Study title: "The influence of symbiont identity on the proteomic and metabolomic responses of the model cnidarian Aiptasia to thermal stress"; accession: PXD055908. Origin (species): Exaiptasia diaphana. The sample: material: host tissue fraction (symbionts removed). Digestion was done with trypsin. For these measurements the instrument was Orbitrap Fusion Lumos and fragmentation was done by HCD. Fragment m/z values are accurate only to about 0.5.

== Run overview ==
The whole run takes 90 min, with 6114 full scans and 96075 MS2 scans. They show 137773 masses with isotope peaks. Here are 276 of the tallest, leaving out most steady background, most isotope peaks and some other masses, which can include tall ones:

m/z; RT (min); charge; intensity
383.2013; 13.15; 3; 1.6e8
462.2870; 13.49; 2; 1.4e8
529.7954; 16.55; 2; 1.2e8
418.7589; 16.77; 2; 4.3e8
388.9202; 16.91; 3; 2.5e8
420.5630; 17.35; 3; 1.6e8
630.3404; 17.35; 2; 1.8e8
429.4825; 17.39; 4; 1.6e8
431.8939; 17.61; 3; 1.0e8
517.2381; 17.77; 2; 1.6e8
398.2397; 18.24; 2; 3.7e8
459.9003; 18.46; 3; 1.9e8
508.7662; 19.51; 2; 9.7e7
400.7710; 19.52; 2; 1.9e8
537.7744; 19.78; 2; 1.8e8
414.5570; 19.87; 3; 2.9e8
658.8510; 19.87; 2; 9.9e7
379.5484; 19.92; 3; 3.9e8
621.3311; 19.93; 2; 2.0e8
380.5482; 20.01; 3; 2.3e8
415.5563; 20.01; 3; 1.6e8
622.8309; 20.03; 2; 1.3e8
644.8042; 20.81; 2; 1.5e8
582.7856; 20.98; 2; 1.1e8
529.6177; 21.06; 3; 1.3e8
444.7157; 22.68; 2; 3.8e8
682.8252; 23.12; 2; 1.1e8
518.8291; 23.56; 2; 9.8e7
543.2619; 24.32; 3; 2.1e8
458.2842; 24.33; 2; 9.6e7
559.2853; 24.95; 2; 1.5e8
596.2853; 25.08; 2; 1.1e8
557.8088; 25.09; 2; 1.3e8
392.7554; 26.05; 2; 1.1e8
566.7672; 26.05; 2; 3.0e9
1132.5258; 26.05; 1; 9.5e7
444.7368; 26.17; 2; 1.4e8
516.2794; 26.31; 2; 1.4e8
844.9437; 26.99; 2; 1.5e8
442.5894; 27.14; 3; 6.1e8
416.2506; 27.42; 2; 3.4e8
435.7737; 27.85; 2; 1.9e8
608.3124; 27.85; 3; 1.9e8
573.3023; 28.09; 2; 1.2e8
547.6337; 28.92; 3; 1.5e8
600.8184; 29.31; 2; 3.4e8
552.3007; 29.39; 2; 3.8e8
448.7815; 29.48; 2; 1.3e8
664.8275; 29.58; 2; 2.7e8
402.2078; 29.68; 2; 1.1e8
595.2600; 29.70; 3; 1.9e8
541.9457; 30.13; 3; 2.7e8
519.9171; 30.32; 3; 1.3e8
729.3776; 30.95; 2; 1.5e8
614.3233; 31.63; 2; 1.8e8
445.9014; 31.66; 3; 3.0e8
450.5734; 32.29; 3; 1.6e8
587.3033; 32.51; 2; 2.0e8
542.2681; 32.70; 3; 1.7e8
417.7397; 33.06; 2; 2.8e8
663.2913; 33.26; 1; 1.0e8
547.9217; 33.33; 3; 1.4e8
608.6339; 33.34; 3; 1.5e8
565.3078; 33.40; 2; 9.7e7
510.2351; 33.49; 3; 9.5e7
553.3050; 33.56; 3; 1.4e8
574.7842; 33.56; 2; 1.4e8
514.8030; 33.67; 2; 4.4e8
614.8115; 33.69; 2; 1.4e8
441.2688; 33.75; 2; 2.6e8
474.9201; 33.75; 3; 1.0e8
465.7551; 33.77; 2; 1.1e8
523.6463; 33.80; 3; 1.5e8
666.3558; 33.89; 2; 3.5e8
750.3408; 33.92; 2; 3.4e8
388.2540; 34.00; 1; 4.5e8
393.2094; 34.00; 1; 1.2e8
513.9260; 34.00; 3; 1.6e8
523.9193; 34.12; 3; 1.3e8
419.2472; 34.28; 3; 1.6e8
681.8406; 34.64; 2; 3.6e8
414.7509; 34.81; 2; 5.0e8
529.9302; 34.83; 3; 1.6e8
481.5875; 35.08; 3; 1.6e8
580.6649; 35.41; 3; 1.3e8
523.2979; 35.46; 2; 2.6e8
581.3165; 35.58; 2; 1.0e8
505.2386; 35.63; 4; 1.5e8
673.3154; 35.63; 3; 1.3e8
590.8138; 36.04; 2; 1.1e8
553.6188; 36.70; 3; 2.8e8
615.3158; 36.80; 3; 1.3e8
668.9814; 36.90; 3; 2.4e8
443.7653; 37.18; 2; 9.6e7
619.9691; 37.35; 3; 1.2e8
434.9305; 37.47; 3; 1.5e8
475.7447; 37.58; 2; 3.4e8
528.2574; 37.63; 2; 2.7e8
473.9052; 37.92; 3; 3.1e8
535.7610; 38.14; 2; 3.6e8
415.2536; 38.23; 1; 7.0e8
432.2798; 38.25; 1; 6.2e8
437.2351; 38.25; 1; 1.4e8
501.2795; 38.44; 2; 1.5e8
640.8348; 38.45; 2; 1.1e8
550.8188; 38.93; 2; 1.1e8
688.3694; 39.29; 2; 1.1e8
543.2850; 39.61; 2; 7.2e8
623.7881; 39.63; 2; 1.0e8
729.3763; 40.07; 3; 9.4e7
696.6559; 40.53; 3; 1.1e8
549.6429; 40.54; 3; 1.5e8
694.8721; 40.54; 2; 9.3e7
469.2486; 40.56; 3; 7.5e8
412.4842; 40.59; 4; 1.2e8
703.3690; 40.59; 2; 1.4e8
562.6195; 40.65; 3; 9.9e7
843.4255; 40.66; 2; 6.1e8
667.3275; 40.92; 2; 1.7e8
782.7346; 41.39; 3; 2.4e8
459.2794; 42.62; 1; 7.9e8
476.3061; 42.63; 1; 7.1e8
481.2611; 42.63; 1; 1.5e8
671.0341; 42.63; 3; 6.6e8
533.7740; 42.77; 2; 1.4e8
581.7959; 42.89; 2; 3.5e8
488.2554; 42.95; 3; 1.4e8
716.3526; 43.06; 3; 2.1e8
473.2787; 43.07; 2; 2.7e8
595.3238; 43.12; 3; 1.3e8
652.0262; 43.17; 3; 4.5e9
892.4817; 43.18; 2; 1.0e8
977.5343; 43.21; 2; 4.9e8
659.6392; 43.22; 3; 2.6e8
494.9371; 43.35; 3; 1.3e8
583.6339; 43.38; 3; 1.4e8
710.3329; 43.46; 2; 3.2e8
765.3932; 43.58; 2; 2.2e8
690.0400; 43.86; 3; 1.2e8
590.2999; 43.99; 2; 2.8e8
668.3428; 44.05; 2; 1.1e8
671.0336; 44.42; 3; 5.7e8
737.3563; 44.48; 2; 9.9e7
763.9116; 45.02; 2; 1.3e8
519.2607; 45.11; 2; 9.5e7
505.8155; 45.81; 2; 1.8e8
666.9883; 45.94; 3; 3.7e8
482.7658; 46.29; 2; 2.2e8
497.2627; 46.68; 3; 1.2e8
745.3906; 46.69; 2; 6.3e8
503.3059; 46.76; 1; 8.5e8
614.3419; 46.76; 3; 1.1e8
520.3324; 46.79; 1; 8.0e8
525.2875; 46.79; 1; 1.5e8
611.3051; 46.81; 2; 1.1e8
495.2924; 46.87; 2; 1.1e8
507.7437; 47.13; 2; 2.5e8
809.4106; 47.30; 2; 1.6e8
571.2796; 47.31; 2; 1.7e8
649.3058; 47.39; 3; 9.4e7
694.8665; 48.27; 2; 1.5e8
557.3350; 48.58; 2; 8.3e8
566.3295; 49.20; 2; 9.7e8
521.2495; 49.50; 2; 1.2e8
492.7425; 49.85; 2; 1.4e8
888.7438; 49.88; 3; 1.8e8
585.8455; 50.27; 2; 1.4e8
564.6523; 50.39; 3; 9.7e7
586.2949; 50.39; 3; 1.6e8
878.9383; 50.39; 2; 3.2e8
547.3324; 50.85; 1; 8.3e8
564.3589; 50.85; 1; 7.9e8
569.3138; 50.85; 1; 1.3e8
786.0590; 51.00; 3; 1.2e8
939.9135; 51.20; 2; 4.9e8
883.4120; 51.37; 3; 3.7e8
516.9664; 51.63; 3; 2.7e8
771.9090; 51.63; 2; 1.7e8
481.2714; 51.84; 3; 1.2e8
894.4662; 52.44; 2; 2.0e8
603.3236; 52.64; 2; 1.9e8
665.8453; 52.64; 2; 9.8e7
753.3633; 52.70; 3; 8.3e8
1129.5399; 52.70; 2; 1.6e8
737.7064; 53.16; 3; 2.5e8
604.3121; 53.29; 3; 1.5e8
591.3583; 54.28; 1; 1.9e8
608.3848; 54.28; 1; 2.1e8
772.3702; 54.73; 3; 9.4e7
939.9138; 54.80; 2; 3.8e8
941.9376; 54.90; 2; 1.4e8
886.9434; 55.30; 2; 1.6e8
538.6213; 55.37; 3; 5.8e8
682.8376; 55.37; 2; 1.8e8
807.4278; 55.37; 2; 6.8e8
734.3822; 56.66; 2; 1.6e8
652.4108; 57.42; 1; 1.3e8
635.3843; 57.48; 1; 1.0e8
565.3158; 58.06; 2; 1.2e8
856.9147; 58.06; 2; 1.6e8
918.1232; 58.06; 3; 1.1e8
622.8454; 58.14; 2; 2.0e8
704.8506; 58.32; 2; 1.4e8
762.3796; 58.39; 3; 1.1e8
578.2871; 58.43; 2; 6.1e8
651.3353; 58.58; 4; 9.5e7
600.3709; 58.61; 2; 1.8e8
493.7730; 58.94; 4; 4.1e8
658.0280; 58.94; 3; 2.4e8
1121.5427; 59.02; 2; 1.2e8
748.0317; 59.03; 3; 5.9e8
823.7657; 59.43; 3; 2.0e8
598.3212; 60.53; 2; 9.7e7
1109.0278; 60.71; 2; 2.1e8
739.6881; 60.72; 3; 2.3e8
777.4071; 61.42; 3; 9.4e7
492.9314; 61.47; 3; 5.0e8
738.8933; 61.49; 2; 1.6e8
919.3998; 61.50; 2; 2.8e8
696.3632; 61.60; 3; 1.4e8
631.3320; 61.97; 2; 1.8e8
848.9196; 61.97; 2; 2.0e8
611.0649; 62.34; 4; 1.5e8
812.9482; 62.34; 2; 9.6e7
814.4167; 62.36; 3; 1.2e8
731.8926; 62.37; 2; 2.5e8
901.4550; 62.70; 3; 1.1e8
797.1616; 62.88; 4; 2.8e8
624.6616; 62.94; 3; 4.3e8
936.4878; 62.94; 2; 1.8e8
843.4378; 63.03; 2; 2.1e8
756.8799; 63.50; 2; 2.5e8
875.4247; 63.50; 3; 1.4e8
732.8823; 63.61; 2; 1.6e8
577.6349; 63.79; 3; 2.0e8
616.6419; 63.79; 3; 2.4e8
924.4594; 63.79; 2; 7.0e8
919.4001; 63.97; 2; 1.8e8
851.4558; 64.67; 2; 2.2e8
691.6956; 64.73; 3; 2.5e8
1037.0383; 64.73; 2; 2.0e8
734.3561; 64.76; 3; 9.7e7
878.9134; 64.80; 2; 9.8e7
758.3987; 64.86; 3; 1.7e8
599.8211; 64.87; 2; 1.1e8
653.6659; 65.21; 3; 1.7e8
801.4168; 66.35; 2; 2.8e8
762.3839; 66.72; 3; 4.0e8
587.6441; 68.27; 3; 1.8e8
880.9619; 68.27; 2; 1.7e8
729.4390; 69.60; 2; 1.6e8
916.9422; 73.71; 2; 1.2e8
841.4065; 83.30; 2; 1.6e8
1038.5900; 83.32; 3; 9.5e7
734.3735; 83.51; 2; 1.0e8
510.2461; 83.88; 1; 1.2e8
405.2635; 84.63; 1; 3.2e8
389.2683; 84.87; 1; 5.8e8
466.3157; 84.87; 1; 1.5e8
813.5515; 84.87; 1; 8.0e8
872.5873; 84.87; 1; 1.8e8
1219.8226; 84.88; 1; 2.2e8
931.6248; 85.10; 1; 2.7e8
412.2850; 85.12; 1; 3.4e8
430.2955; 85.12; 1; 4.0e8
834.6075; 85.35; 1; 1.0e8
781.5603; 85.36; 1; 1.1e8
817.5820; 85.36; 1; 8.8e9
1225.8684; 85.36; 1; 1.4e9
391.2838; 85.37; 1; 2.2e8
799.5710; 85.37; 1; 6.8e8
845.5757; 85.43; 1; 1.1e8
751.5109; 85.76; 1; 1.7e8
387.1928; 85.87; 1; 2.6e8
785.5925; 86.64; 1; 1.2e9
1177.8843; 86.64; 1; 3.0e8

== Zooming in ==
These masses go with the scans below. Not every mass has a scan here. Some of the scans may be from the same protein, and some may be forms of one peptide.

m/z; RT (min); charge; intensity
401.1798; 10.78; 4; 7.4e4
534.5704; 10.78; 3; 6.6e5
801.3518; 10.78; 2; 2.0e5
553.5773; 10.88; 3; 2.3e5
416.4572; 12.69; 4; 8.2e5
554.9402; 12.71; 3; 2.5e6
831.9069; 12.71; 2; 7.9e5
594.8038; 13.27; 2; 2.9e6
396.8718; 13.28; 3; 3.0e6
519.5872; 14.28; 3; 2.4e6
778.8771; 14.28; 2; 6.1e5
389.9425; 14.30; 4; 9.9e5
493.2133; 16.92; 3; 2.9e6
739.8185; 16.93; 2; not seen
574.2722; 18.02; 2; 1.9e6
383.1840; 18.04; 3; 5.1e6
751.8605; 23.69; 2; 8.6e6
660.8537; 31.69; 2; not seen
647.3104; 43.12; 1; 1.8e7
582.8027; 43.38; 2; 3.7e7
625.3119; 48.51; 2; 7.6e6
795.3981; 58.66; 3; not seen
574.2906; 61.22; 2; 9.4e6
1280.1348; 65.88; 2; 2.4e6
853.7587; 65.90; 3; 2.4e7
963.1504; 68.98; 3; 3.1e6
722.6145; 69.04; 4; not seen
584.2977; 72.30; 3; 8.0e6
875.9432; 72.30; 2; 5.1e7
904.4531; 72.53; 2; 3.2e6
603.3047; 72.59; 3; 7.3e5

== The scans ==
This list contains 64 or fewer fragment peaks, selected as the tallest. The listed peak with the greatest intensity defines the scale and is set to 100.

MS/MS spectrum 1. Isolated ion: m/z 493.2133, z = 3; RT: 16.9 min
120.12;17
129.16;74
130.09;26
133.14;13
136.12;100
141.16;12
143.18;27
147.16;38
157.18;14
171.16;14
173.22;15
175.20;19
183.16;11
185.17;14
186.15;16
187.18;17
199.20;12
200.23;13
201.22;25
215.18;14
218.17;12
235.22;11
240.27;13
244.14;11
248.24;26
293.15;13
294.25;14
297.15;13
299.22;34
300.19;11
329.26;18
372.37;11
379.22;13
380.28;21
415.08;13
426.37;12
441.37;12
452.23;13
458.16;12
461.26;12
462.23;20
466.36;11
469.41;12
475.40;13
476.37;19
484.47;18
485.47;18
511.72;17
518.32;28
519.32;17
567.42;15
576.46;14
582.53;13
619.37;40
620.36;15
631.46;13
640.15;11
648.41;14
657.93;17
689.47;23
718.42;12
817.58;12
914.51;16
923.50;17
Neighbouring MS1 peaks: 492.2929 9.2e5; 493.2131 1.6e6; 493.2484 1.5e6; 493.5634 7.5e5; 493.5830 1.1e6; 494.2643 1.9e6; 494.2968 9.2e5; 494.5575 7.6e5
Assignment: YYEVC[+57.0215]DERDTK (confidence 0.99)
Source protein: Uncharacterized protein (A0A913XQA7)
Peaks accounted for: y1-H2O = 129.16, imm(Y) = 136.12, y1 = 147.16, y2 = 248.24, a2 = 299.22, y7 2+ = 462.23, y8 2+ = 511.72, y9 2+ = 576.46, y5 = 648.41, y7 = 923.50

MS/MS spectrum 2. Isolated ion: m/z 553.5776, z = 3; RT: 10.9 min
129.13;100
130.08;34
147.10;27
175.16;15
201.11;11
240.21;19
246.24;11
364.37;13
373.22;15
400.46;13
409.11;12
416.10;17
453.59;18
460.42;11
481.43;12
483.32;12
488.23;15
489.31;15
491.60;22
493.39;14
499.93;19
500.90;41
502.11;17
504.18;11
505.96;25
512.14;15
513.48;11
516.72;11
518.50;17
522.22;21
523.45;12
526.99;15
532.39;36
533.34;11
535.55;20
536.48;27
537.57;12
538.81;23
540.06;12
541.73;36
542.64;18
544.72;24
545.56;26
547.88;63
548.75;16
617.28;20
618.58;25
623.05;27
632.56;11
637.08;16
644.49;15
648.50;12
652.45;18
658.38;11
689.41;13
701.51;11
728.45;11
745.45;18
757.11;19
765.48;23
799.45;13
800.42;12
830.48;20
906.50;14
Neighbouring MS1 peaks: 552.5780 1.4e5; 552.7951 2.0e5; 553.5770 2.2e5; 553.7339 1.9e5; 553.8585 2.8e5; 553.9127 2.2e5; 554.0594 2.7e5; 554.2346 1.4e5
Assignment: [+57.0215]-SHDEC[+57.0215]NNKEIEAR (confidence 0.30) or SH[+57.0215]DEC[+57.0215]NNKEIEAR (confidence 0.30) or none of these (confidence 0.40)
The peaks do not settle the modification site.
Source protein: Uncharacterized protein (A0A913XQA7), if the peptide is right
Peaks accounted for (top candidate): y1 = 175.16, y2 = 246.24, y6 2+ = 373.22, y4 = 488.23, p-H2O 3+ = 547.88, y5 = 617.28, y11 2+ = 689.41, y6 = 745.45

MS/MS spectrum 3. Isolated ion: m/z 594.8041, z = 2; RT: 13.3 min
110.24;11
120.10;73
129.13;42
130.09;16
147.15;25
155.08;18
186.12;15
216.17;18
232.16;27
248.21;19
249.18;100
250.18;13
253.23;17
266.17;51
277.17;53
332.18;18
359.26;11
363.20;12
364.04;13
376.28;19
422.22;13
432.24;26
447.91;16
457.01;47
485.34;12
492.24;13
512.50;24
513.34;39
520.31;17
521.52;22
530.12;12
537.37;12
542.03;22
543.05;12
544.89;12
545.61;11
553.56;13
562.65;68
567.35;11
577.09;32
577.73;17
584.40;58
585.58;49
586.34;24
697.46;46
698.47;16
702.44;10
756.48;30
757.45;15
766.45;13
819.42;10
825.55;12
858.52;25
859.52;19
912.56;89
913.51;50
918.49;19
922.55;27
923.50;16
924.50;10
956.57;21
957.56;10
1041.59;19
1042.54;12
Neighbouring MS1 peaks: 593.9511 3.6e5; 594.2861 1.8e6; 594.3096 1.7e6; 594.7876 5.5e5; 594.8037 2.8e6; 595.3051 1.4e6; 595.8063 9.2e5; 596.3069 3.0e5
Assignment: FESQIAHQTK (confidence 0.99)
Source protein: Uncharacterized protein (A0A913XQA7)
Peaks accounted for: imm(H) = 110.24, y1-H2O = 129.13, y1 = 147.15, y2 = 248.21, a2 = 249.18, b2 = 277.17, y3-NH3 = 359.26, y3 = 376.28, y8 2+ = 457.01, b4 = 492.24, y4 = 513.34, y9 2+ = 521.52, y5-NH3 = 567.35, y5 = 584.40, y6 = 697.46, y6 13C = 698.47, y7 = 825.55, y8 = 912.56, y8 13C = 913.51, y9 = 1041.59

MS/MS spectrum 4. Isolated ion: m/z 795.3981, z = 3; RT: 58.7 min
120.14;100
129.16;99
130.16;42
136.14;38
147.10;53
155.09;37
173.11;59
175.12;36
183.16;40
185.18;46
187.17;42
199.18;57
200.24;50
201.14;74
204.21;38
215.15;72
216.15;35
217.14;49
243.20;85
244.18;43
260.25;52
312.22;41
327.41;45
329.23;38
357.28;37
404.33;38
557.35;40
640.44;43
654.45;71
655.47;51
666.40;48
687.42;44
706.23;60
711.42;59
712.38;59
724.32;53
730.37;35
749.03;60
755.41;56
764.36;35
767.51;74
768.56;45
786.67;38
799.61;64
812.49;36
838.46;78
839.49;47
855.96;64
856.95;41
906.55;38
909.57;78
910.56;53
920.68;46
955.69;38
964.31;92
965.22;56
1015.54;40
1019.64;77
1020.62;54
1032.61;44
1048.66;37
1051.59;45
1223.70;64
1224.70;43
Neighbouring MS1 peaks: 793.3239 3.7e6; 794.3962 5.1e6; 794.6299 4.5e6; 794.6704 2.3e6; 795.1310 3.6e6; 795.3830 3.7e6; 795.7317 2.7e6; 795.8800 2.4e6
Assignment: ESLQSELTSSVTASDKFQADLK (confidence 0.90)
Source protein: Uncharacterized protein (A0A913XQA7)
Peaks accounted for: imm(F) = 120.14, y1 = 147.10, b2 = 217.14, y2 = 260.25, y14 2+ = 749.03, y15 2+ = 799.61, y16 2+ = 855.96, y17 2+ = 920.68, y8 or y18 2+ = 964.31, y9 = 1051.59, y11 = 1223.70, y11 13C = 1224.70

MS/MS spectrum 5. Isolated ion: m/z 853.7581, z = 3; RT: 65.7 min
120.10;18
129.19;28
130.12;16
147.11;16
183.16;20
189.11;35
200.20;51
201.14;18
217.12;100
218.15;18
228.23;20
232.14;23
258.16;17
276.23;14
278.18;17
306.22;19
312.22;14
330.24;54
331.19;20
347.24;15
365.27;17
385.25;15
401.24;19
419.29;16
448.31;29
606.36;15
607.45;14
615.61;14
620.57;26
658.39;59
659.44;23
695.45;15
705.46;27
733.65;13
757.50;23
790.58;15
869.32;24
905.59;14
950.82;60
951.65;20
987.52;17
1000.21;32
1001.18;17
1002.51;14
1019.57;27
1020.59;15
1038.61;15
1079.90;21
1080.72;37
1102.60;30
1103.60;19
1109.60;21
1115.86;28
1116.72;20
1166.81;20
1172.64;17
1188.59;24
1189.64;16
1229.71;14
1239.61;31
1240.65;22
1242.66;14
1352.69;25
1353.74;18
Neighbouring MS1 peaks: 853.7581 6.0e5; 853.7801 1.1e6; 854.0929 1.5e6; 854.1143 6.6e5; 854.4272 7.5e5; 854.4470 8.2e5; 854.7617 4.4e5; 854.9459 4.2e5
Assignment: SELAC[+57.0215]VYSALILHDDDVPITAEK (confidence 0.99)
Source protein: Large ribosomal subunit protein P1 (A0A913Y023)
Peaks accounted for: y1-H2O = 129.19, y1 = 147.11, a2 = 189.11, b2 = 217.12, y2-H2O = 258.16, y2 = 276.23, b3-H2O = 312.22, b3 = 330.24, y3 = 347.24, b4 = 401.24, y4 = 448.31, y11 2+ = 620.57, y6 = 658.39, y6 13C = 659.44, y13 2+ = 733.65, y7 = 757.50, y16 2+ = 869.32, y17 2+ = 950.82, y9 = 987.52, y18 2+ or b18 2+ = 1000.21, y10 = 1102.60, y10 13C = 1103.60, y20 2+ = 1115.86, y11 = 1239.61, y11 13C = 1240.65, y12 = 1352.69, y12 13C = 1353.74

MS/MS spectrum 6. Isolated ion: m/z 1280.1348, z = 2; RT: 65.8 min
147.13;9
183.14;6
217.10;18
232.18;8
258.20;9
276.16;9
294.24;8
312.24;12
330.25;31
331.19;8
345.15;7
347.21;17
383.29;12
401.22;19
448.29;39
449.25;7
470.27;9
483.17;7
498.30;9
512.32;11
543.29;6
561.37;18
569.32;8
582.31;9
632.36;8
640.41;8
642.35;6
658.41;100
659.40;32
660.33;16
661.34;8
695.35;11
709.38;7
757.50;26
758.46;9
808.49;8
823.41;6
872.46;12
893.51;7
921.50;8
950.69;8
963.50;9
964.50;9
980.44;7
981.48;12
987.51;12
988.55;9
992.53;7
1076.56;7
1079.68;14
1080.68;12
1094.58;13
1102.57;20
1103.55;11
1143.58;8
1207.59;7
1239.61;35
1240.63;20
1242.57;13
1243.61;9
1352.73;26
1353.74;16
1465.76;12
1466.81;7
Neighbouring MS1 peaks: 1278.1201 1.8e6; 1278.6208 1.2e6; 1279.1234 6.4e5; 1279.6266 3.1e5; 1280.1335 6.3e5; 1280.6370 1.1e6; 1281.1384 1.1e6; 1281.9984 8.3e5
The same neutral mass as scan 5, in a different charge state and at about the same time. The peaks in common include scan 5's y4, y6, y7, y9, y10, y11, y12 and y17 2+.
Assignment: SELAC[+57.0215]VYSALILHDDDVPITAEK (confidence 0.99)
Source protein: Large ribosomal subunit protein P1 (A0A913Y023)
Peaks accounted for: y1 = 147.13, b2 = 217.10, y2-H2O = 258.20, y2 = 276.16, b3-H2O = 312.24, b3 = 330.25, y3 = 347.21, b4-H2O = 383.29, b4 = 401.22, y4 = 448.29, y4 13C = 449.25, b5-H2O = 543.29, y5 or b5 = 561.37, a6 = 632.36, y6-H2O = 640.41, b6-H2O = 642.35, y6 = 658.41, y6 13C = 659.40, b6 = 660.33, b6 13C = 661.34, y7 = 757.50, y7 13C = 758.46, b7 = 823.41, y8 = 872.46, y17 2+ = 950.69, b9-H2O = 963.50, b9 = 981.48, y9 = 987.51, y9 13C = 988.55, b10-H2O = 1076.56, b10 = 1094.58, y10 = 1102.57, y10 13C = 1103.55, b11 = 1207.59, y11 = 1239.61, y11 13C = 1240.63, y12 = 1352.73, y12 13C = 1353.74, y13 = 1465.76, y13 13C = 1466.81

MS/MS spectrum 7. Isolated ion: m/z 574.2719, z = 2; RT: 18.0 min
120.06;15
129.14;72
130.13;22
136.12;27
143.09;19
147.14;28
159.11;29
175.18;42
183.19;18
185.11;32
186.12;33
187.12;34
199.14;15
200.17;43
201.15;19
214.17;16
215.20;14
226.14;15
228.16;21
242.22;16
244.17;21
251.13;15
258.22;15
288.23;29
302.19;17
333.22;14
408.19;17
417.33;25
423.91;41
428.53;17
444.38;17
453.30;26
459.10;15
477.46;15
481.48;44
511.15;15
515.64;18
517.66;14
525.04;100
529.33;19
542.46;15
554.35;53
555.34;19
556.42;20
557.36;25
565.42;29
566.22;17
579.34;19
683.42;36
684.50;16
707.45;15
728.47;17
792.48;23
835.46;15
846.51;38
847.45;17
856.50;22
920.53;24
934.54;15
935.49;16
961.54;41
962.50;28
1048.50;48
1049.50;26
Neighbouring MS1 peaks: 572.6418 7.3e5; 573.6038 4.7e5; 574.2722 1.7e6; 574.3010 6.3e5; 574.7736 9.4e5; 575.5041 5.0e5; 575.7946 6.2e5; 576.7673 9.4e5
Assignment: VSDYEHELR (confidence 0.99)
Source protein: Uncharacterized protein (A0A913XQA7)
Peaks accounted for: imm(Y) = 136.12, a2 = 159.11, y1 = 175.18, b2 = 187.12, y2 = 288.23, b3 = 302.19, y3 = 417.33, y6 2+ = 423.91, y7 2+ = 481.48, y8 2+ = 525.04, y4 = 554.35, y4 13C = 555.34, p-H2O 2+ = 565.42, y5 = 683.42, y5 13C = 684.50, y6 = 846.51, y6 13C = 847.45, y7 = 961.54, y7 13C = 962.50, y8 = 1048.50, y8 13C = 1049.50

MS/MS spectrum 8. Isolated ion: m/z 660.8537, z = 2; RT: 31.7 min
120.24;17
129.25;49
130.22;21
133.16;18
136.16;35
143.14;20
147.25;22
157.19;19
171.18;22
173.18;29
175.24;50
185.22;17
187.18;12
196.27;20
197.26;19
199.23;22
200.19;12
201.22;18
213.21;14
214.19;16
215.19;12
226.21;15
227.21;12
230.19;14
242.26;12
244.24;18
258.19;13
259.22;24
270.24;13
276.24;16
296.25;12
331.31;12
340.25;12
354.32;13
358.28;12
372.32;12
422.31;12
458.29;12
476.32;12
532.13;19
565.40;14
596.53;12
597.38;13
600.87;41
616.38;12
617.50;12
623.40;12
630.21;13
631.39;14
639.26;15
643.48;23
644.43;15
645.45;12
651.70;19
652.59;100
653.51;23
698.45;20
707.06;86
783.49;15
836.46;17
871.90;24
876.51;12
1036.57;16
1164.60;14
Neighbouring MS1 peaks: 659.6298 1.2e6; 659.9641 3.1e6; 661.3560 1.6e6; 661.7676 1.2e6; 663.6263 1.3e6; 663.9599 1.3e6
Assignment: RQGENLFSITR (confidence 0.99)
Source protein: ShKT domain-containing protein (A0A913YF62)
Peaks accounted for: imm(F) = 120.24, a1 = 129.25, y1-H2O = 157.19, y1 = 175.24, y2-H2O = 258.19, y2-NH3 = 259.22, y2 = 276.24, y3-NH3 = 372.32, y4 = 476.32, y5 = 623.40, b6 = 698.45, y9 = 1036.57, y10 = 1164.60

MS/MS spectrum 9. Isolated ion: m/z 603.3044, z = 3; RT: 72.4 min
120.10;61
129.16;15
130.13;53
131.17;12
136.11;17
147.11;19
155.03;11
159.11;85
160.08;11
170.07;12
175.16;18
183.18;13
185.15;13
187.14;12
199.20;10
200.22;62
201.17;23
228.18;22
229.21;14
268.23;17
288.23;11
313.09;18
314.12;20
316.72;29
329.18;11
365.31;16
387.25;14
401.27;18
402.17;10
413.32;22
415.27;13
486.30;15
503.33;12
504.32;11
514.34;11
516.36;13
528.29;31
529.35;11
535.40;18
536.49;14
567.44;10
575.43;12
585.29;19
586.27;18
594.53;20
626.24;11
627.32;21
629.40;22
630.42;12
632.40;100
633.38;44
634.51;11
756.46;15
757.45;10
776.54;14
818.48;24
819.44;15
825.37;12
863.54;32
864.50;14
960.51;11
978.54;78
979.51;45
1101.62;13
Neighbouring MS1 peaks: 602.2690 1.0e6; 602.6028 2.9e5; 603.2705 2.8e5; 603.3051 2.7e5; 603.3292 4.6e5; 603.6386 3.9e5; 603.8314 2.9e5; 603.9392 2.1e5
Assignment: [+57.0215]-AANVDVESFWPGLFAK (confidence 0.80) or none of these (confidence 0.20)
Source protein: Large ribosomal subunit protein P1 (A0A913Y023), if the peptide is right
Peaks accounted for: imm(F) = 120.10, b1 or y1-H2O = 129.16, y1-NH3 = 130.13, y1 = 147.11, imm(W) = 159.11, b2 = 200.22, y5 2+ = 268.23, b3 = 314.12, y6 2+ = 316.72, y3 = 365.31, b4 or b8-H2O 2+ = 413.32, b5 = 528.29, b5 13C = 529.35, y5 = 535.40, b6 = 627.32, y6 = 632.40, y6 13C = 633.38, b7 = 756.46, y7 = 818.48, y7 13C = 819.44, b8-H2O = 825.37

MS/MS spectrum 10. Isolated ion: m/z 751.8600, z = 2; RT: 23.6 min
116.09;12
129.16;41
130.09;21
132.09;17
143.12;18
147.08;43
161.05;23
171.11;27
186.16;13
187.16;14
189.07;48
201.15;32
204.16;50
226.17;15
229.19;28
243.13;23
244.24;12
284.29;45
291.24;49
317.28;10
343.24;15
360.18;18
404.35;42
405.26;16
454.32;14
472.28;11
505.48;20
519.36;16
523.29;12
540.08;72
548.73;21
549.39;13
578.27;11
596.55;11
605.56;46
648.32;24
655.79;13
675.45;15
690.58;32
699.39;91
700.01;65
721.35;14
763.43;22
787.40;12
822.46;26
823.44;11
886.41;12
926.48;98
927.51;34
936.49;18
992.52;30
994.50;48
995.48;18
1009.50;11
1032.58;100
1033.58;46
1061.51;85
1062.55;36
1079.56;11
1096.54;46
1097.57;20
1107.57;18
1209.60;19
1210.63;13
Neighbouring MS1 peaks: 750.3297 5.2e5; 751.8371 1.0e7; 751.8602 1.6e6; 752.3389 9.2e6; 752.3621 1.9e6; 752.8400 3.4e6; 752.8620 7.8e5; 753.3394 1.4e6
Assignment: VENQPITC[+57.0215]EDAVK (confidence 0.90)
Source protein: ShKT domain-containing protein (A0A913YF62)
Peaks accounted for: y1-H2O = 129.16, y1 = 147.08, a2 = 201.15, b2 = 229.19, y3 = 317.28, b3 = 343.24, b4-NH3 = 454.32, y6 = 721.35, y7 = 822.46, y7 13C = 823.44, y9 = 1032.58, y9 13C = 1033.58

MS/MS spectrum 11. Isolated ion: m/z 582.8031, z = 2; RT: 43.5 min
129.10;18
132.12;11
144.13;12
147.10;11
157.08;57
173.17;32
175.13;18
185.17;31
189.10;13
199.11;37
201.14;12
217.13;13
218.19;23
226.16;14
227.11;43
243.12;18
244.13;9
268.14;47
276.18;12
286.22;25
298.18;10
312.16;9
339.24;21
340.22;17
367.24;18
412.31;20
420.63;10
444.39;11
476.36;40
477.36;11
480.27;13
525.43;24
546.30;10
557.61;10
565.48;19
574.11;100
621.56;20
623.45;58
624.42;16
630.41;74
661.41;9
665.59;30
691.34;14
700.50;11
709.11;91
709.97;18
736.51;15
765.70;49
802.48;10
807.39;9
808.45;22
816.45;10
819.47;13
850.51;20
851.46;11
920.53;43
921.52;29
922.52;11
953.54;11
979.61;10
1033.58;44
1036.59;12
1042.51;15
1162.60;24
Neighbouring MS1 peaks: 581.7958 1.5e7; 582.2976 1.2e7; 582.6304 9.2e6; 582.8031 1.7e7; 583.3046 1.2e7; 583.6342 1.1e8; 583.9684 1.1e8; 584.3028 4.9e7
Against scan 8, the neutral mass is about 156.10 Da lighter. The peaks in common include that scan's y1, y2, y4, y5 and y9.
Assignment: QGENLFSITR (confidence 0.99)
Source protein: ShKT domain-containing protein (A0A913YF62)
Peaks accounted for: y1-H2O = 157.08, y1 = 175.13, y2 = 276.18, b3-NH3 = 298.18, b4-NH3 = 412.31, y4 = 476.36, y4 13C = 477.36, p-H2O 2+ = 574.11, y5 = 623.45, y5 13C = 624.42, y6 = 736.51, y7 = 850.51, y7 13C = 851.46, y8 = 979.61, y9 = 1036.59

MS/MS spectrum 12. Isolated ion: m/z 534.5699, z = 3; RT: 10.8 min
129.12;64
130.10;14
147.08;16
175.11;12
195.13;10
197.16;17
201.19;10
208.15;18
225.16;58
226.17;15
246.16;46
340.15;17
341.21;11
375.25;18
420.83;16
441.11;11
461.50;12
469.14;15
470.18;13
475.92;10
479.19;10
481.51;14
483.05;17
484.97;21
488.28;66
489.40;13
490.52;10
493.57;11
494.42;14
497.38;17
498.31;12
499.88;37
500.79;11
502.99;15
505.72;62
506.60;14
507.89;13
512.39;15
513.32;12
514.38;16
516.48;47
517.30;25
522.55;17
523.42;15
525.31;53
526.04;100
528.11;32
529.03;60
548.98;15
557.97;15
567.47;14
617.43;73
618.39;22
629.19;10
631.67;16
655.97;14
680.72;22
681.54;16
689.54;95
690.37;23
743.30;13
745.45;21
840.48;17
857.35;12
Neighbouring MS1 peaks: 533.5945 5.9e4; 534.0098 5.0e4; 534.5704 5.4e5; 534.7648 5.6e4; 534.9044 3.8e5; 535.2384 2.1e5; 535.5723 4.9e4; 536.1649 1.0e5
Assignment: SHDEC[+57.0215]NNKEIEAR (confidence 0.99)
Source protein: Uncharacterized protein (A0A913XQA7)
Peaks accounted for: y1 = 175.11, a2 = 197.16, b2 = 225.16, y2 = 246.16, b3 = 340.15, y3 = 375.25, b4 = 469.14, y4 = 488.28, y4 13C = 489.40, y12 3+ = 505.72, b9 2+ = 557.97, y9 2+ = 567.47, y5 = 617.43, y5 13C = 618.39, b5 = 629.19, y11 2+ = 689.54, b6 = 743.30, y6 = 745.45, b7 = 857.35

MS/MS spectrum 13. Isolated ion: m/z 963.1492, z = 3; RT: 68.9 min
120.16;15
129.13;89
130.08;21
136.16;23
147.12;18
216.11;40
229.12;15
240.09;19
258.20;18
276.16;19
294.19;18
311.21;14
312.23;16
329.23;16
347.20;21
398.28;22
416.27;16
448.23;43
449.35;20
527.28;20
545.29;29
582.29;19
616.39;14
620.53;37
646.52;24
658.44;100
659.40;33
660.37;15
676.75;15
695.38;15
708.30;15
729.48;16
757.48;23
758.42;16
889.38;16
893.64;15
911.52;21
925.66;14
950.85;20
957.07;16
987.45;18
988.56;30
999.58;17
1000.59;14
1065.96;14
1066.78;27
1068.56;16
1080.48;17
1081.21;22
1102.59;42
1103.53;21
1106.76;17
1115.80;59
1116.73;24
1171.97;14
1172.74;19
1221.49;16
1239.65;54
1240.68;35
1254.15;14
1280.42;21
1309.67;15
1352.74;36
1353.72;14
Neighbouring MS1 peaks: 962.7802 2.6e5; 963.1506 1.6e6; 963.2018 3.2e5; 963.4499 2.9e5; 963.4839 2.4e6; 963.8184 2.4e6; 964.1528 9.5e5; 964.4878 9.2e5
Relative to scan 6, the neutral mass is about 328.17 Da heavier. Shared peaks include that scan's y2, y3, y4, y7, y9, y10, y11 and y12. Shifted by that mass: that scan's b2 to 545.29 (b5 here), b4 to 729.48 (b7 here), b6 to 988.56 (b9 here), b9 to 1309.67 (b12 here).
Assignment: [+42.0106]-ASKSELAC[+57.0215]VYSALILHDDDVPITAEK (confidence 0.98)
Source protein: Large ribosomal subunit protein P1 (A0A913Y023)
Peaks accounted for: y1-H2O = 129.13, imm(Y) = 136.16, y1 = 147.12, y2-H2O = 258.20, y2 = 276.16, b3-H2O = 311.21, b3-NH3 = 312.23, b3 = 329.23, y3 = 347.20, b4-H2O = 398.28, b4 = 416.27, y4 = 448.23, b5-H2O or y14 3+ = 527.28, b5 = 545.29, y11 2+ = 620.53, y6 or b6 = 658.44, b7 = 729.48, y7 = 757.48, b8 = 889.38, b16 2+ = 893.64, y25 3+ = 925.66, y17 2+ or b17 2+ = 950.85, y9 = 987.45, b9 = 988.56, b19 2+ = 1065.96, y19 2+ = 1080.48, y10 = 1102.59, y10 13C = 1103.53, b20-H2O 2+ or y20-H2O 2+ = 1106.76, y20 2+ or b20 2+ = 1115.80, y11 = 1239.65, y11 13C = 1240.68, y23 2+ = 1280.42, b12 = 1309.67, y12 = 1352.74, y12 13C = 1353.72

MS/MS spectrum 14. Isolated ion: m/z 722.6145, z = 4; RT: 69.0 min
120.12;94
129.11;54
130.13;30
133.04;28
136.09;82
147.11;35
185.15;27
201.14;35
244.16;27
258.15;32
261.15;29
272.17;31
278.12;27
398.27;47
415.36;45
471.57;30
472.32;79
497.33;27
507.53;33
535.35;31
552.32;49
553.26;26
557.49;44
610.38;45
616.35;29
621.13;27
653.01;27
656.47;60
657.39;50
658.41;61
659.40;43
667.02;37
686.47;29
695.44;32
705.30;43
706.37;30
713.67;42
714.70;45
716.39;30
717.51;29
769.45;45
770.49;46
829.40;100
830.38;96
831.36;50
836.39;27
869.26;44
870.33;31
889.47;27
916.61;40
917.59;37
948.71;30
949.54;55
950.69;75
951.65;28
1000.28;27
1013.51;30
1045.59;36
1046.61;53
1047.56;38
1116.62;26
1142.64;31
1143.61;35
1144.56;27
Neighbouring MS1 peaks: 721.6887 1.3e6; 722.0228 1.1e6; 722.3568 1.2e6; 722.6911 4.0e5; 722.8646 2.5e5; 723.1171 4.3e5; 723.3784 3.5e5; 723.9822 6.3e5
Against scan 5, the neutral mass is about 328.18 Da heavier. The peaks in common include that scan's y1, y16 2+ and y17 2+.
Assignment: [+42.0106]-ASKSELAC[+57.0215]VYSALILHDDDVPITAEK (confidence 0.60) or none of these (confidence 0.40)
Source protein: Large ribosomal subunit protein P1 (A0A913Y023), if the peptide is right
Peaks accounted for: y1-H2O = 129.11, imm(Y) = 136.09, y1 = 147.11, b2 = 201.14, y6 or b6 = 658.41, y16 2+ = 869.26, b8 = 889.47, y17 2+ = 950.69, y18 2+ = 1000.28

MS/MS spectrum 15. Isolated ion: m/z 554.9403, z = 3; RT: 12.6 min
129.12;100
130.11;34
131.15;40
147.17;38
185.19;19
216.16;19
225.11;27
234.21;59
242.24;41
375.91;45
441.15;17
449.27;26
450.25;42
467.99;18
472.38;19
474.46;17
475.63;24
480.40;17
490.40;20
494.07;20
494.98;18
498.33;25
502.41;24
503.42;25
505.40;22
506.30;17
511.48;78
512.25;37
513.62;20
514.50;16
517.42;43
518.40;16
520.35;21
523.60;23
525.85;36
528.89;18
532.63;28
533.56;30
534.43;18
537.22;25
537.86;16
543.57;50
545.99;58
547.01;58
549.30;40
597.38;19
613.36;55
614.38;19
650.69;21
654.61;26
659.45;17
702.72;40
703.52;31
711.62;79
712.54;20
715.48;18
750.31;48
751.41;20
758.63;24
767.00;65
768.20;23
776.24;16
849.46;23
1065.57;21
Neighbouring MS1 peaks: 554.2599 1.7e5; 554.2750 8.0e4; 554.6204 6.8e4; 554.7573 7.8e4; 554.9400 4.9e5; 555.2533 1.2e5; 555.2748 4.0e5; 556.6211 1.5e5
Assignment: LQNNKDSLHYSESK (confidence 0.99)
Source protein: Uncharacterized protein (A0A913XQA7)
Peaks accounted for: y1-H2O = 129.12, y1 = 147.17, y2-H2O = 216.16, y2 = 234.21, b2 = 242.24, y6 2+ = 375.91, y4 = 450.25, b9 2+ = 525.85, y9 2+ = 533.56, p-H2O 3+ = 549.30, y10 2+ = 597.38, y5 = 613.36, y5 13C = 614.38, y11 2+ = 654.61, y12 2+ = 711.62, b12 2+ = 715.48, y6 = 750.31, y6 13C = 751.41, y9 = 1065.57

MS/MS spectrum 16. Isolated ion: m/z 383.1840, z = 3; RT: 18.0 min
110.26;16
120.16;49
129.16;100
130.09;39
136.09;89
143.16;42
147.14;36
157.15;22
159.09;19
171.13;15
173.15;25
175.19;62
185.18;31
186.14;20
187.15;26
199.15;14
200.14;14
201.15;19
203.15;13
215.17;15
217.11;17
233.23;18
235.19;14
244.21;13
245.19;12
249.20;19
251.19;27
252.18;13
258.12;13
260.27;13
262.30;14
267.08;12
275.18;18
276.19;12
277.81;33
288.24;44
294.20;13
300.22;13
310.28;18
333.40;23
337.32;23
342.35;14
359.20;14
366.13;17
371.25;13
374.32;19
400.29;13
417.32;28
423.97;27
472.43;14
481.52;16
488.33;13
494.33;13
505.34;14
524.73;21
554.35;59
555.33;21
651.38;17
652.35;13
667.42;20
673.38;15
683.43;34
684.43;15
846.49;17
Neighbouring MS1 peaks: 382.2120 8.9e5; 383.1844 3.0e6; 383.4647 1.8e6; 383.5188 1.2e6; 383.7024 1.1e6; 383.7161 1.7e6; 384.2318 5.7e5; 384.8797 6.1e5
Same neutral mass as scan 7, at another charge and at about the same time. Shared peaks include that scan's y2, y3, y4, y5, y6, y6 2+, y7 2+ and y8 2+.
Assignment: VSDYEHELR (confidence 0.99)
Source protein: Uncharacterized protein (A0A913XQA7)
Peaks accounted for: imm(H) = 110.26, imm(Y) = 136.09, y1-H2O = 157.15, y1 = 175.19, b2 = 187.15, b4 2+ = 233.23, y4 2+ = 277.81, y2 = 288.24, y5 2+ = 342.35, b6 2+ = 366.13, y3-NH3 = 400.29, y3 = 417.32, y6 2+ = 423.97, y7 2+ = 481.52, y8 2+ = 524.73, y4 = 554.35, y4 13C = 555.33, y5 = 683.43, y5 13C = 684.43, y6 = 846.49

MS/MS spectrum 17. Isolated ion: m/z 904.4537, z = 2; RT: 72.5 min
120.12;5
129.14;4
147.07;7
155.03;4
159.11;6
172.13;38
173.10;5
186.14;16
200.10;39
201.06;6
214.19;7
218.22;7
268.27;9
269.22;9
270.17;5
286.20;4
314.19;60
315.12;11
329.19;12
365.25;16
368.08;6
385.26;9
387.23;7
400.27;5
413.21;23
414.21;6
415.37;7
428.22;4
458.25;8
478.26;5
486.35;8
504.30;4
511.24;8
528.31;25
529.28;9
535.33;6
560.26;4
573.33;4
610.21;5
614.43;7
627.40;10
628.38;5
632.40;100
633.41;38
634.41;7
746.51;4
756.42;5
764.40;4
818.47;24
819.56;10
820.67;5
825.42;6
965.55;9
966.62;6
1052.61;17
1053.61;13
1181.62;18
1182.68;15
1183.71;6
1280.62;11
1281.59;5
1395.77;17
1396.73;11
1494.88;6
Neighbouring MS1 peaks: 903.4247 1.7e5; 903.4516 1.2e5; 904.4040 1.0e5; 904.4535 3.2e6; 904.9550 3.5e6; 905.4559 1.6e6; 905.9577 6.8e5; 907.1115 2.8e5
Assignment: [+57.0215]-AANVDVESFWPGLFAK (confidence 0.80) or none of these (confidence 0.20)
Source protein: Large ribosomal subunit protein P1 (A0A913Y023), if the peptide is right
Peaks accounted for: imm(F) = 120.12, y1 = 147.07, imm(W) = 159.11, a2 = 172.13, b2 = 200.10, y2 = 218.22, a3 = 286.20, b3 = 314.19, y3 = 365.25, a4 = 385.26, b4 = 413.21, b4 13C = 414.21, y4 = 478.26, b5-NH3 = 511.24, b5 = 528.31, b5 13C = 529.28, y5 = 535.33, b6-NH3 = 610.21, y6-H2O = 614.43, b6 = 627.40, b6 13C = 628.38, y6 = 632.40, y6 13C = 633.41, b7 = 756.42, y7 = 818.47, y7 13C = 819.56, b8-H2O = 825.42, y8 = 965.55, y8 13C = 966.62, y9 = 1052.61, y9 13C = 1053.61, y10 = 1181.62, y10 13C = 1182.68, y11 = 1280.62, y11 13C = 1281.59, y12 = 1395.77, y12 13C = 1396.73, y13 = 1494.88

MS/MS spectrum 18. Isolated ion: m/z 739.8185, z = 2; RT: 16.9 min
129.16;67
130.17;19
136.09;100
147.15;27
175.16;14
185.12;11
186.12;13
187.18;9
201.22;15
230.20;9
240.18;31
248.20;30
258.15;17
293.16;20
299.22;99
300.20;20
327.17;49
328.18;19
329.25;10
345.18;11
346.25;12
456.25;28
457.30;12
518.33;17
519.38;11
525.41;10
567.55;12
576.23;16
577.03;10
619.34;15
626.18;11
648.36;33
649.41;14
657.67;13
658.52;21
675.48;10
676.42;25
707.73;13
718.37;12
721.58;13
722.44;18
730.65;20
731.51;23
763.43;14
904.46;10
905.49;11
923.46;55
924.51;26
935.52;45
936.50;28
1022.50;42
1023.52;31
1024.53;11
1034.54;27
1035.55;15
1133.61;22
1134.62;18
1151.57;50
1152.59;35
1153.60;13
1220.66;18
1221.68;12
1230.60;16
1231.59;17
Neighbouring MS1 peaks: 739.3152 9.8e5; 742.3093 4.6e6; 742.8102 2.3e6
Assignment: YYEVC[+57.0215]DERDTK via the M+1 peak (confidence 0.99)
Source protein: Uncharacterized protein (A0A913XQA7)
Peaks accounted for: y1-H2O = 129.16, y1 = 147.15, y2-H2O = 230.20, y2 = 248.20, a2 = 299.22, b2 = 327.17, y3-H2O = 345.18, b3 = 456.25, b3 13C = 457.30, y5 = 648.36, y5 13C = 649.41, y6 = 763.43, y7 = 923.46, y7 13C = 924.51, y8 = 1022.50, y8 13C = 1023.52, y9 = 1151.57, y9 13C = 1152.59, b9 = 1230.60

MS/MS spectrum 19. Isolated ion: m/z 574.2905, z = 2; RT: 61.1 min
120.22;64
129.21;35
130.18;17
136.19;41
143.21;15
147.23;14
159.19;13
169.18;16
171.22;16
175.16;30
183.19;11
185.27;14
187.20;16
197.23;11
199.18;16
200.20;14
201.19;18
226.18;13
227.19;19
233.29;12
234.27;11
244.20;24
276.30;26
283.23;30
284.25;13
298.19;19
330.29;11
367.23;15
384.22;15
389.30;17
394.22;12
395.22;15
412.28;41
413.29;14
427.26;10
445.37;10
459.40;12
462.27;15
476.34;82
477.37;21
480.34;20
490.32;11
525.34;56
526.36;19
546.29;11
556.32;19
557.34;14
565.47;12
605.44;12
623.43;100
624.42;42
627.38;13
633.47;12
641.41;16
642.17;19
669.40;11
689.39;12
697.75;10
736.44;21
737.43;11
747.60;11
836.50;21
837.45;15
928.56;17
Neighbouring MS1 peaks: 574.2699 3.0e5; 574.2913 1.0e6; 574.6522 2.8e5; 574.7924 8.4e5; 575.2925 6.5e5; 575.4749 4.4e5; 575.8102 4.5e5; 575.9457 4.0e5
Against scan 11, this peptide measures about 17.03 Da lighter. Shared peaks include scan 11's y1, y2, y4, y5 and y6.
Assignment: [-17.0265]-QGENLFSITR (confidence 0.99)
Source protein: ShKT domain-containing protein (A0A913YF62)
Peaks accounted for: imm(F) = 120.22, b2 = 169.18, y1 = 175.16, y2 = 276.30, b3 = 298.19, a4 = 384.22, y3 = 389.30, b4-H2O = 394.22, b4-NH3 = 395.22, b4 = 412.28, b4 13C = 413.29, y4 = 476.34, y4 13C = 477.37, y8 2+ = 490.32, b5 = 525.34, b5 13C = 526.36, p-H2O 2+ = 565.47, y5-H2O = 605.44, y5 = 623.43, y5 13C = 624.42, y6 = 736.44, y6 13C = 737.43

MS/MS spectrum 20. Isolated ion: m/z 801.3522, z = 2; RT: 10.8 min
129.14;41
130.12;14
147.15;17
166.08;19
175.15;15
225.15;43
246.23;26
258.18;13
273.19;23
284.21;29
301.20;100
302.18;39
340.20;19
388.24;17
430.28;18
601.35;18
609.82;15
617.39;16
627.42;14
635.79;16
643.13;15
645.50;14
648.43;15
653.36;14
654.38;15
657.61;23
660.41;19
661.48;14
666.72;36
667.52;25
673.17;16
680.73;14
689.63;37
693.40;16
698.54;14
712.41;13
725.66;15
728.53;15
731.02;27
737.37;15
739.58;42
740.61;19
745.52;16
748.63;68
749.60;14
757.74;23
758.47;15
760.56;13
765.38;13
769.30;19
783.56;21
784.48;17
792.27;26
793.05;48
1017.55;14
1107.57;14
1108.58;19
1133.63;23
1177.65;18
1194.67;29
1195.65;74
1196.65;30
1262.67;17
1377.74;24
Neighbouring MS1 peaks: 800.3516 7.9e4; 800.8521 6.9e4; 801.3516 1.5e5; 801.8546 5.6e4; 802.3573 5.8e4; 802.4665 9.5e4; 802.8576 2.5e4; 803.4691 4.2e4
The same neutral mass as scan 12, in a different charge state and at about the same time. Shared peaks include that scan's b2, b3, y1, y2, y5, y6 and y11 2+.
Assignment: SHDEC[+57.0215]NNKEIEAR (confidence 0.99)
Source protein: Uncharacterized protein (A0A913XQA7)
Peaks accounted for: y1 = 175.15, b2 = 225.15, y2 = 246.23, b3 = 340.20, y7 2+ = 430.28, a5 = 601.35, y5 = 617.39, y11 2+ = 689.63, y6-NH3 = 728.53, y6 = 745.52, p-H2O 2+ = 792.27, y9 = 1133.63, y10 = 1262.67, y11 = 1377.74

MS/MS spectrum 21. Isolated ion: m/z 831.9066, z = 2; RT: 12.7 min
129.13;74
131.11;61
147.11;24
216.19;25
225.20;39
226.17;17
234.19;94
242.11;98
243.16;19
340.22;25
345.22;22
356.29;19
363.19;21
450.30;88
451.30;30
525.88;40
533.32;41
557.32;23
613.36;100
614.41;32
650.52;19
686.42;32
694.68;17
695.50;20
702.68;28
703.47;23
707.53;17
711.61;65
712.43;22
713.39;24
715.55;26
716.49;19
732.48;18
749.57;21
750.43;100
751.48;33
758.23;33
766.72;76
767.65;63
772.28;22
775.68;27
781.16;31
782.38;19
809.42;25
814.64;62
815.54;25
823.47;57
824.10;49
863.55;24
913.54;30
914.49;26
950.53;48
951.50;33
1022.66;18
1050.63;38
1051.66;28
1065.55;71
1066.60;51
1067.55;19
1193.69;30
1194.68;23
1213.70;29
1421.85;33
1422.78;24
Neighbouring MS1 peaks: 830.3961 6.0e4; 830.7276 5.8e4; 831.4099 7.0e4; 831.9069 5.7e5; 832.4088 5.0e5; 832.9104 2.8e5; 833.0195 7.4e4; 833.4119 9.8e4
The same neutral mass as scan 15, in a different charge state and at about the same time. Recurring here: scan 15's y1, y2, y4, y5, y6, y9, y9 2+ and y12 2+.
Assignment: LQNNKDSLHYSESK (confidence 0.99)
Source protein: Uncharacterized protein (A0A913XQA7)
Peaks accounted for: y1-H2O = 129.13, y1 = 147.11, y2-H2O = 216.19, b2-NH3 = 225.20, y2 = 234.19, b2 = 242.11, y3-H2O = 345.22, b3 = 356.29, y3 = 363.19, y4 = 450.30, y4 13C = 451.30, b9 2+ = 525.88, y9 2+ = 533.32, y5 = 613.36, y5 13C = 614.41, b6-H2O = 695.50, y12 2+ = 711.61, b6 = 713.39, b12 2+ = 715.55, y6-H2O = 732.48, y6 = 750.43, y6 13C = 751.48, y13 2+ = 775.68, y7 = 863.55, b8 = 913.54, y8 = 950.53, y8 13C = 951.50, b9 = 1050.63, b9 13C = 1051.66, y9 = 1065.55, y9 13C = 1066.60, y10 = 1193.69, y10 13C = 1194.68, b10 = 1213.70, y12 = 1421.85, y12 13C = 1422.78

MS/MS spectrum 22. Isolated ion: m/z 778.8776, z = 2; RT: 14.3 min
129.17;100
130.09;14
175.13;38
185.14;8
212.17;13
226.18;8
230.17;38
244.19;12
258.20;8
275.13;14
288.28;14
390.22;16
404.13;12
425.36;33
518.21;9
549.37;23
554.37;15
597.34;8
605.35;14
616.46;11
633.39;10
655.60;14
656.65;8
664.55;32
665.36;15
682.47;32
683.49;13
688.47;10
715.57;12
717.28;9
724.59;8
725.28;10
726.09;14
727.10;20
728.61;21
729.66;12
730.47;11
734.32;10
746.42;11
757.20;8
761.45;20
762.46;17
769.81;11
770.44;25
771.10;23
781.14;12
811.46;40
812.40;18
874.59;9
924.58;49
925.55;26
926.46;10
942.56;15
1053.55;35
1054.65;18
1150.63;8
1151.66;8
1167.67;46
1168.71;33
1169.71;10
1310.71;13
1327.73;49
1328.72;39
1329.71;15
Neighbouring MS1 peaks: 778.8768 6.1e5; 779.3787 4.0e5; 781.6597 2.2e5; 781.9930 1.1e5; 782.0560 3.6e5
Assignment: TKC[+57.0215]NELEQEHIR (confidence 0.99)
Source protein: Uncharacterized protein (A0A913XQA7)
Peaks accounted for: y1 = 175.13, b2-H2O = 212.17, b2 = 230.17, y2 = 288.28, b3 = 390.22, y3 = 425.36, y4 = 554.37, a5 = 605.35, b5 = 633.39, y10 2+ = 664.55, y5 = 682.47, y5 13C = 683.49, y11 2+ = 728.61, b6 = 746.42, p-H2O 2+ = 769.81, y6 = 811.46, y6 13C = 812.40, y7 = 924.58, y7 13C = 925.55, y8 = 1053.55, y8 13C = 1054.65, y9-NH3 = 1150.63, y9 = 1167.67, y9 13C = 1168.71, y10 = 1327.73, y10 13C = 1328.72

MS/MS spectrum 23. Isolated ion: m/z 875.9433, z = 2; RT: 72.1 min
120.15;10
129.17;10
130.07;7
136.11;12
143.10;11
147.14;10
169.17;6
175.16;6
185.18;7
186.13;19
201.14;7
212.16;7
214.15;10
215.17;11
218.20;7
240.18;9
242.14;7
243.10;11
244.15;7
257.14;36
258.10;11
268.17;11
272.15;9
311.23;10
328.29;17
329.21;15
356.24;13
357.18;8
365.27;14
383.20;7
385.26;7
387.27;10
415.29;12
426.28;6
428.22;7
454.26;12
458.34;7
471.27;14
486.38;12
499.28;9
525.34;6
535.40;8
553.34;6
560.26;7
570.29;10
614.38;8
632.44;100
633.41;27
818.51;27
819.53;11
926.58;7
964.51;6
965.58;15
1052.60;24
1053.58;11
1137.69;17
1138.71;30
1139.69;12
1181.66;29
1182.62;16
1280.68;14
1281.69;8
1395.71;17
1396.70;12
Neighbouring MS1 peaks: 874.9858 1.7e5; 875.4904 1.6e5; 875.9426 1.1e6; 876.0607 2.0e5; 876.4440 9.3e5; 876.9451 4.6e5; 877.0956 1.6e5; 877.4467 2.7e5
Assignment: AANVDVESFWPGLFAK (confidence 0.99)
Source protein: Large ribosomal subunit protein P1 (A0A913Y023)
Peaks accounted for: imm(F) = 120.15, y1-H2O = 129.17, b2 = 143.10, y1 = 147.14, y2-NH3 = 201.14, y2 = 218.20, b3-NH3 = 240.18, b3 = 257.14, a4 = 328.29, b4 = 356.24, y3 = 365.27, b5-NH3 = 454.26, b5 = 471.27, y5 = 535.40, b6-NH3 = 553.34, b6 = 570.29, y6-H2O = 614.38, y6 = 632.44, y6 13C = 633.41, y7 = 818.51, y7 13C = 819.53, y8 = 965.58, y9 = 1052.60, y9 13C = 1053.58, y10 = 1181.66, y10 13C = 1182.62, y11 = 1280.68, y11 13C = 1281.69, y12 = 1395.71, y12 13C = 1396.70

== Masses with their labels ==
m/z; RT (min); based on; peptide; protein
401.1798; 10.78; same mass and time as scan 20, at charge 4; SHDEC[+57.0215]NNKEIEAR; Uncharacterized protein (A0A913XQA7)
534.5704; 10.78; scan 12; SHDEC[+57.0215]NNKEIEAR; Uncharacterized protein (A0A913XQA7)
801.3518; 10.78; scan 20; SHDEC[+57.0215]NNKEIEAR; Uncharacterized protein (A0A913XQA7)
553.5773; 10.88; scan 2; [+57.0215]-SHDEC[+57.0215]NNKEIEAR (only a guess); Uncharacterized protein (A0A913XQA7), if the peptide is right
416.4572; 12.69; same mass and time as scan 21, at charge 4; LQNNKDSLHYSESK; Uncharacterized protein (A0A913XQA7)
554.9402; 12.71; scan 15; LQNNKDSLHYSESK; Uncharacterized protein (A0A913XQA7)
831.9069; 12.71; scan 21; LQNNKDSLHYSESK; Uncharacterized protein (A0A913XQA7)
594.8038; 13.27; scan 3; FESQIAHQTK; Uncharacterized protein (A0A913XQA7)
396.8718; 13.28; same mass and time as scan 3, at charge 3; FESQIAHQTK; Uncharacterized protein (A0A913XQA7)
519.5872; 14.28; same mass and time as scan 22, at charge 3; TKC[+57.0215]NELEQEHIR; Uncharacterized protein (A0A913XQA7)
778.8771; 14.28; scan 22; TKC[+57.0215]NELEQEHIR; Uncharacterized protein (A0A913XQA7)
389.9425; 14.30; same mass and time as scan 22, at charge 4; TKC[+57.0215]NELEQEHIR; Uncharacterized protein (A0A913XQA7)
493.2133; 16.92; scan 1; YYEVC[+57.0215]DERDTK; Uncharacterized protein (A0A913XQA7)
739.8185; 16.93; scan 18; YYEVC[+57.0215]DERDTK via the M+1 peak; Uncharacterized protein (A0A913XQA7)
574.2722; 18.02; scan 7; VSDYEHELR; Uncharacterized protein (A0A913XQA7)
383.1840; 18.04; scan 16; VSDYEHELR; Uncharacterized protein (A0A913XQA7)
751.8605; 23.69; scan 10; VENQPITC[+57.0215]EDAVK; ShKT domain-containing protein (A0A913YF62)
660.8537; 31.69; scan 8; RQGENLFSITR; ShKT domain-containing protein (A0A913YF62)
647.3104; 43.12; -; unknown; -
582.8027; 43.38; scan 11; QGENLFSITR; ShKT domain-containing protein (A0A913YF62)
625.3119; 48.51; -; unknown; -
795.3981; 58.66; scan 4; ESLQSELTSSVTASDKFQADLK; Uncharacterized protein (A0A913XQA7)
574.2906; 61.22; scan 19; [-17.0265]-QGENLFSITR; ShKT domain-containing protein (A0A913YF62)
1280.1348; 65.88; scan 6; SELAC[+57.0215]VYSALILHDDDVPITAEK; Large ribosomal subunit protein P1 (A0A913Y023)
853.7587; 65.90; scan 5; SELAC[+57.0215]VYSALILHDDDVPITAEK; Large ribosomal subunit protein P1 (A0A913Y023)
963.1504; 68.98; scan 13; [+42.0106]-ASKSELAC[+57.0215]VYSALILHDDDVPITAEK; Large ribosomal subunit protein P1 (A0A913Y023)
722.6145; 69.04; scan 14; [+42.0106]-ASKSELAC[+57.0215]VYSALILHDDDVPITAEK (uncertain); Large ribosomal subunit protein P1 (A0A913Y023), if the peptide is right
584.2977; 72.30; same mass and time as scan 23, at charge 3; AANVDVESFWPGLFAK; Large ribosomal subunit protein P1 (A0A913Y023)
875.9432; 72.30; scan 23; AANVDVESFWPGLFAK; Large ribosomal subunit protein P1 (A0A913Y023)
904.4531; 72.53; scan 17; [+57.0215]-AANVDVESFWPGLFAK (uncertain); Large ribosomal subunit protein P1 (A0A913Y023), if the peptide is right
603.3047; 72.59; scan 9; [+57.0215]-AANVDVESFWPGLFAK (uncertain); Large ribosomal subunit protein P1 (A0A913Y023), if the peptide is right

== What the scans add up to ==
- Scans 1, 3, 4, 7, 12, 15, 16, 18, 20, 21 and 22: 7 peptides of Uncharacterized protein (A0A913XQA7). These scans cover residues 40-50, 68-77, 96-108, 164-185, 198-206, 215-228 and 231-242 of its 2799 residues. Scan 2 may belong here too.
- Scans 5, 6, 13 and 23: 3 peptides of Large ribosomal subunit protein P1 (A0A913Y023). These scans cover residues 2-27 and 34-49 of its 111 residues. Scans 9, 14 and 17 may belong here too.
- Scans 8, 10, 11 and 19: 3 peptides of ShKT domain-containing protein (A0A913YF62). These scans cover residues 147-170 of its 250 residues.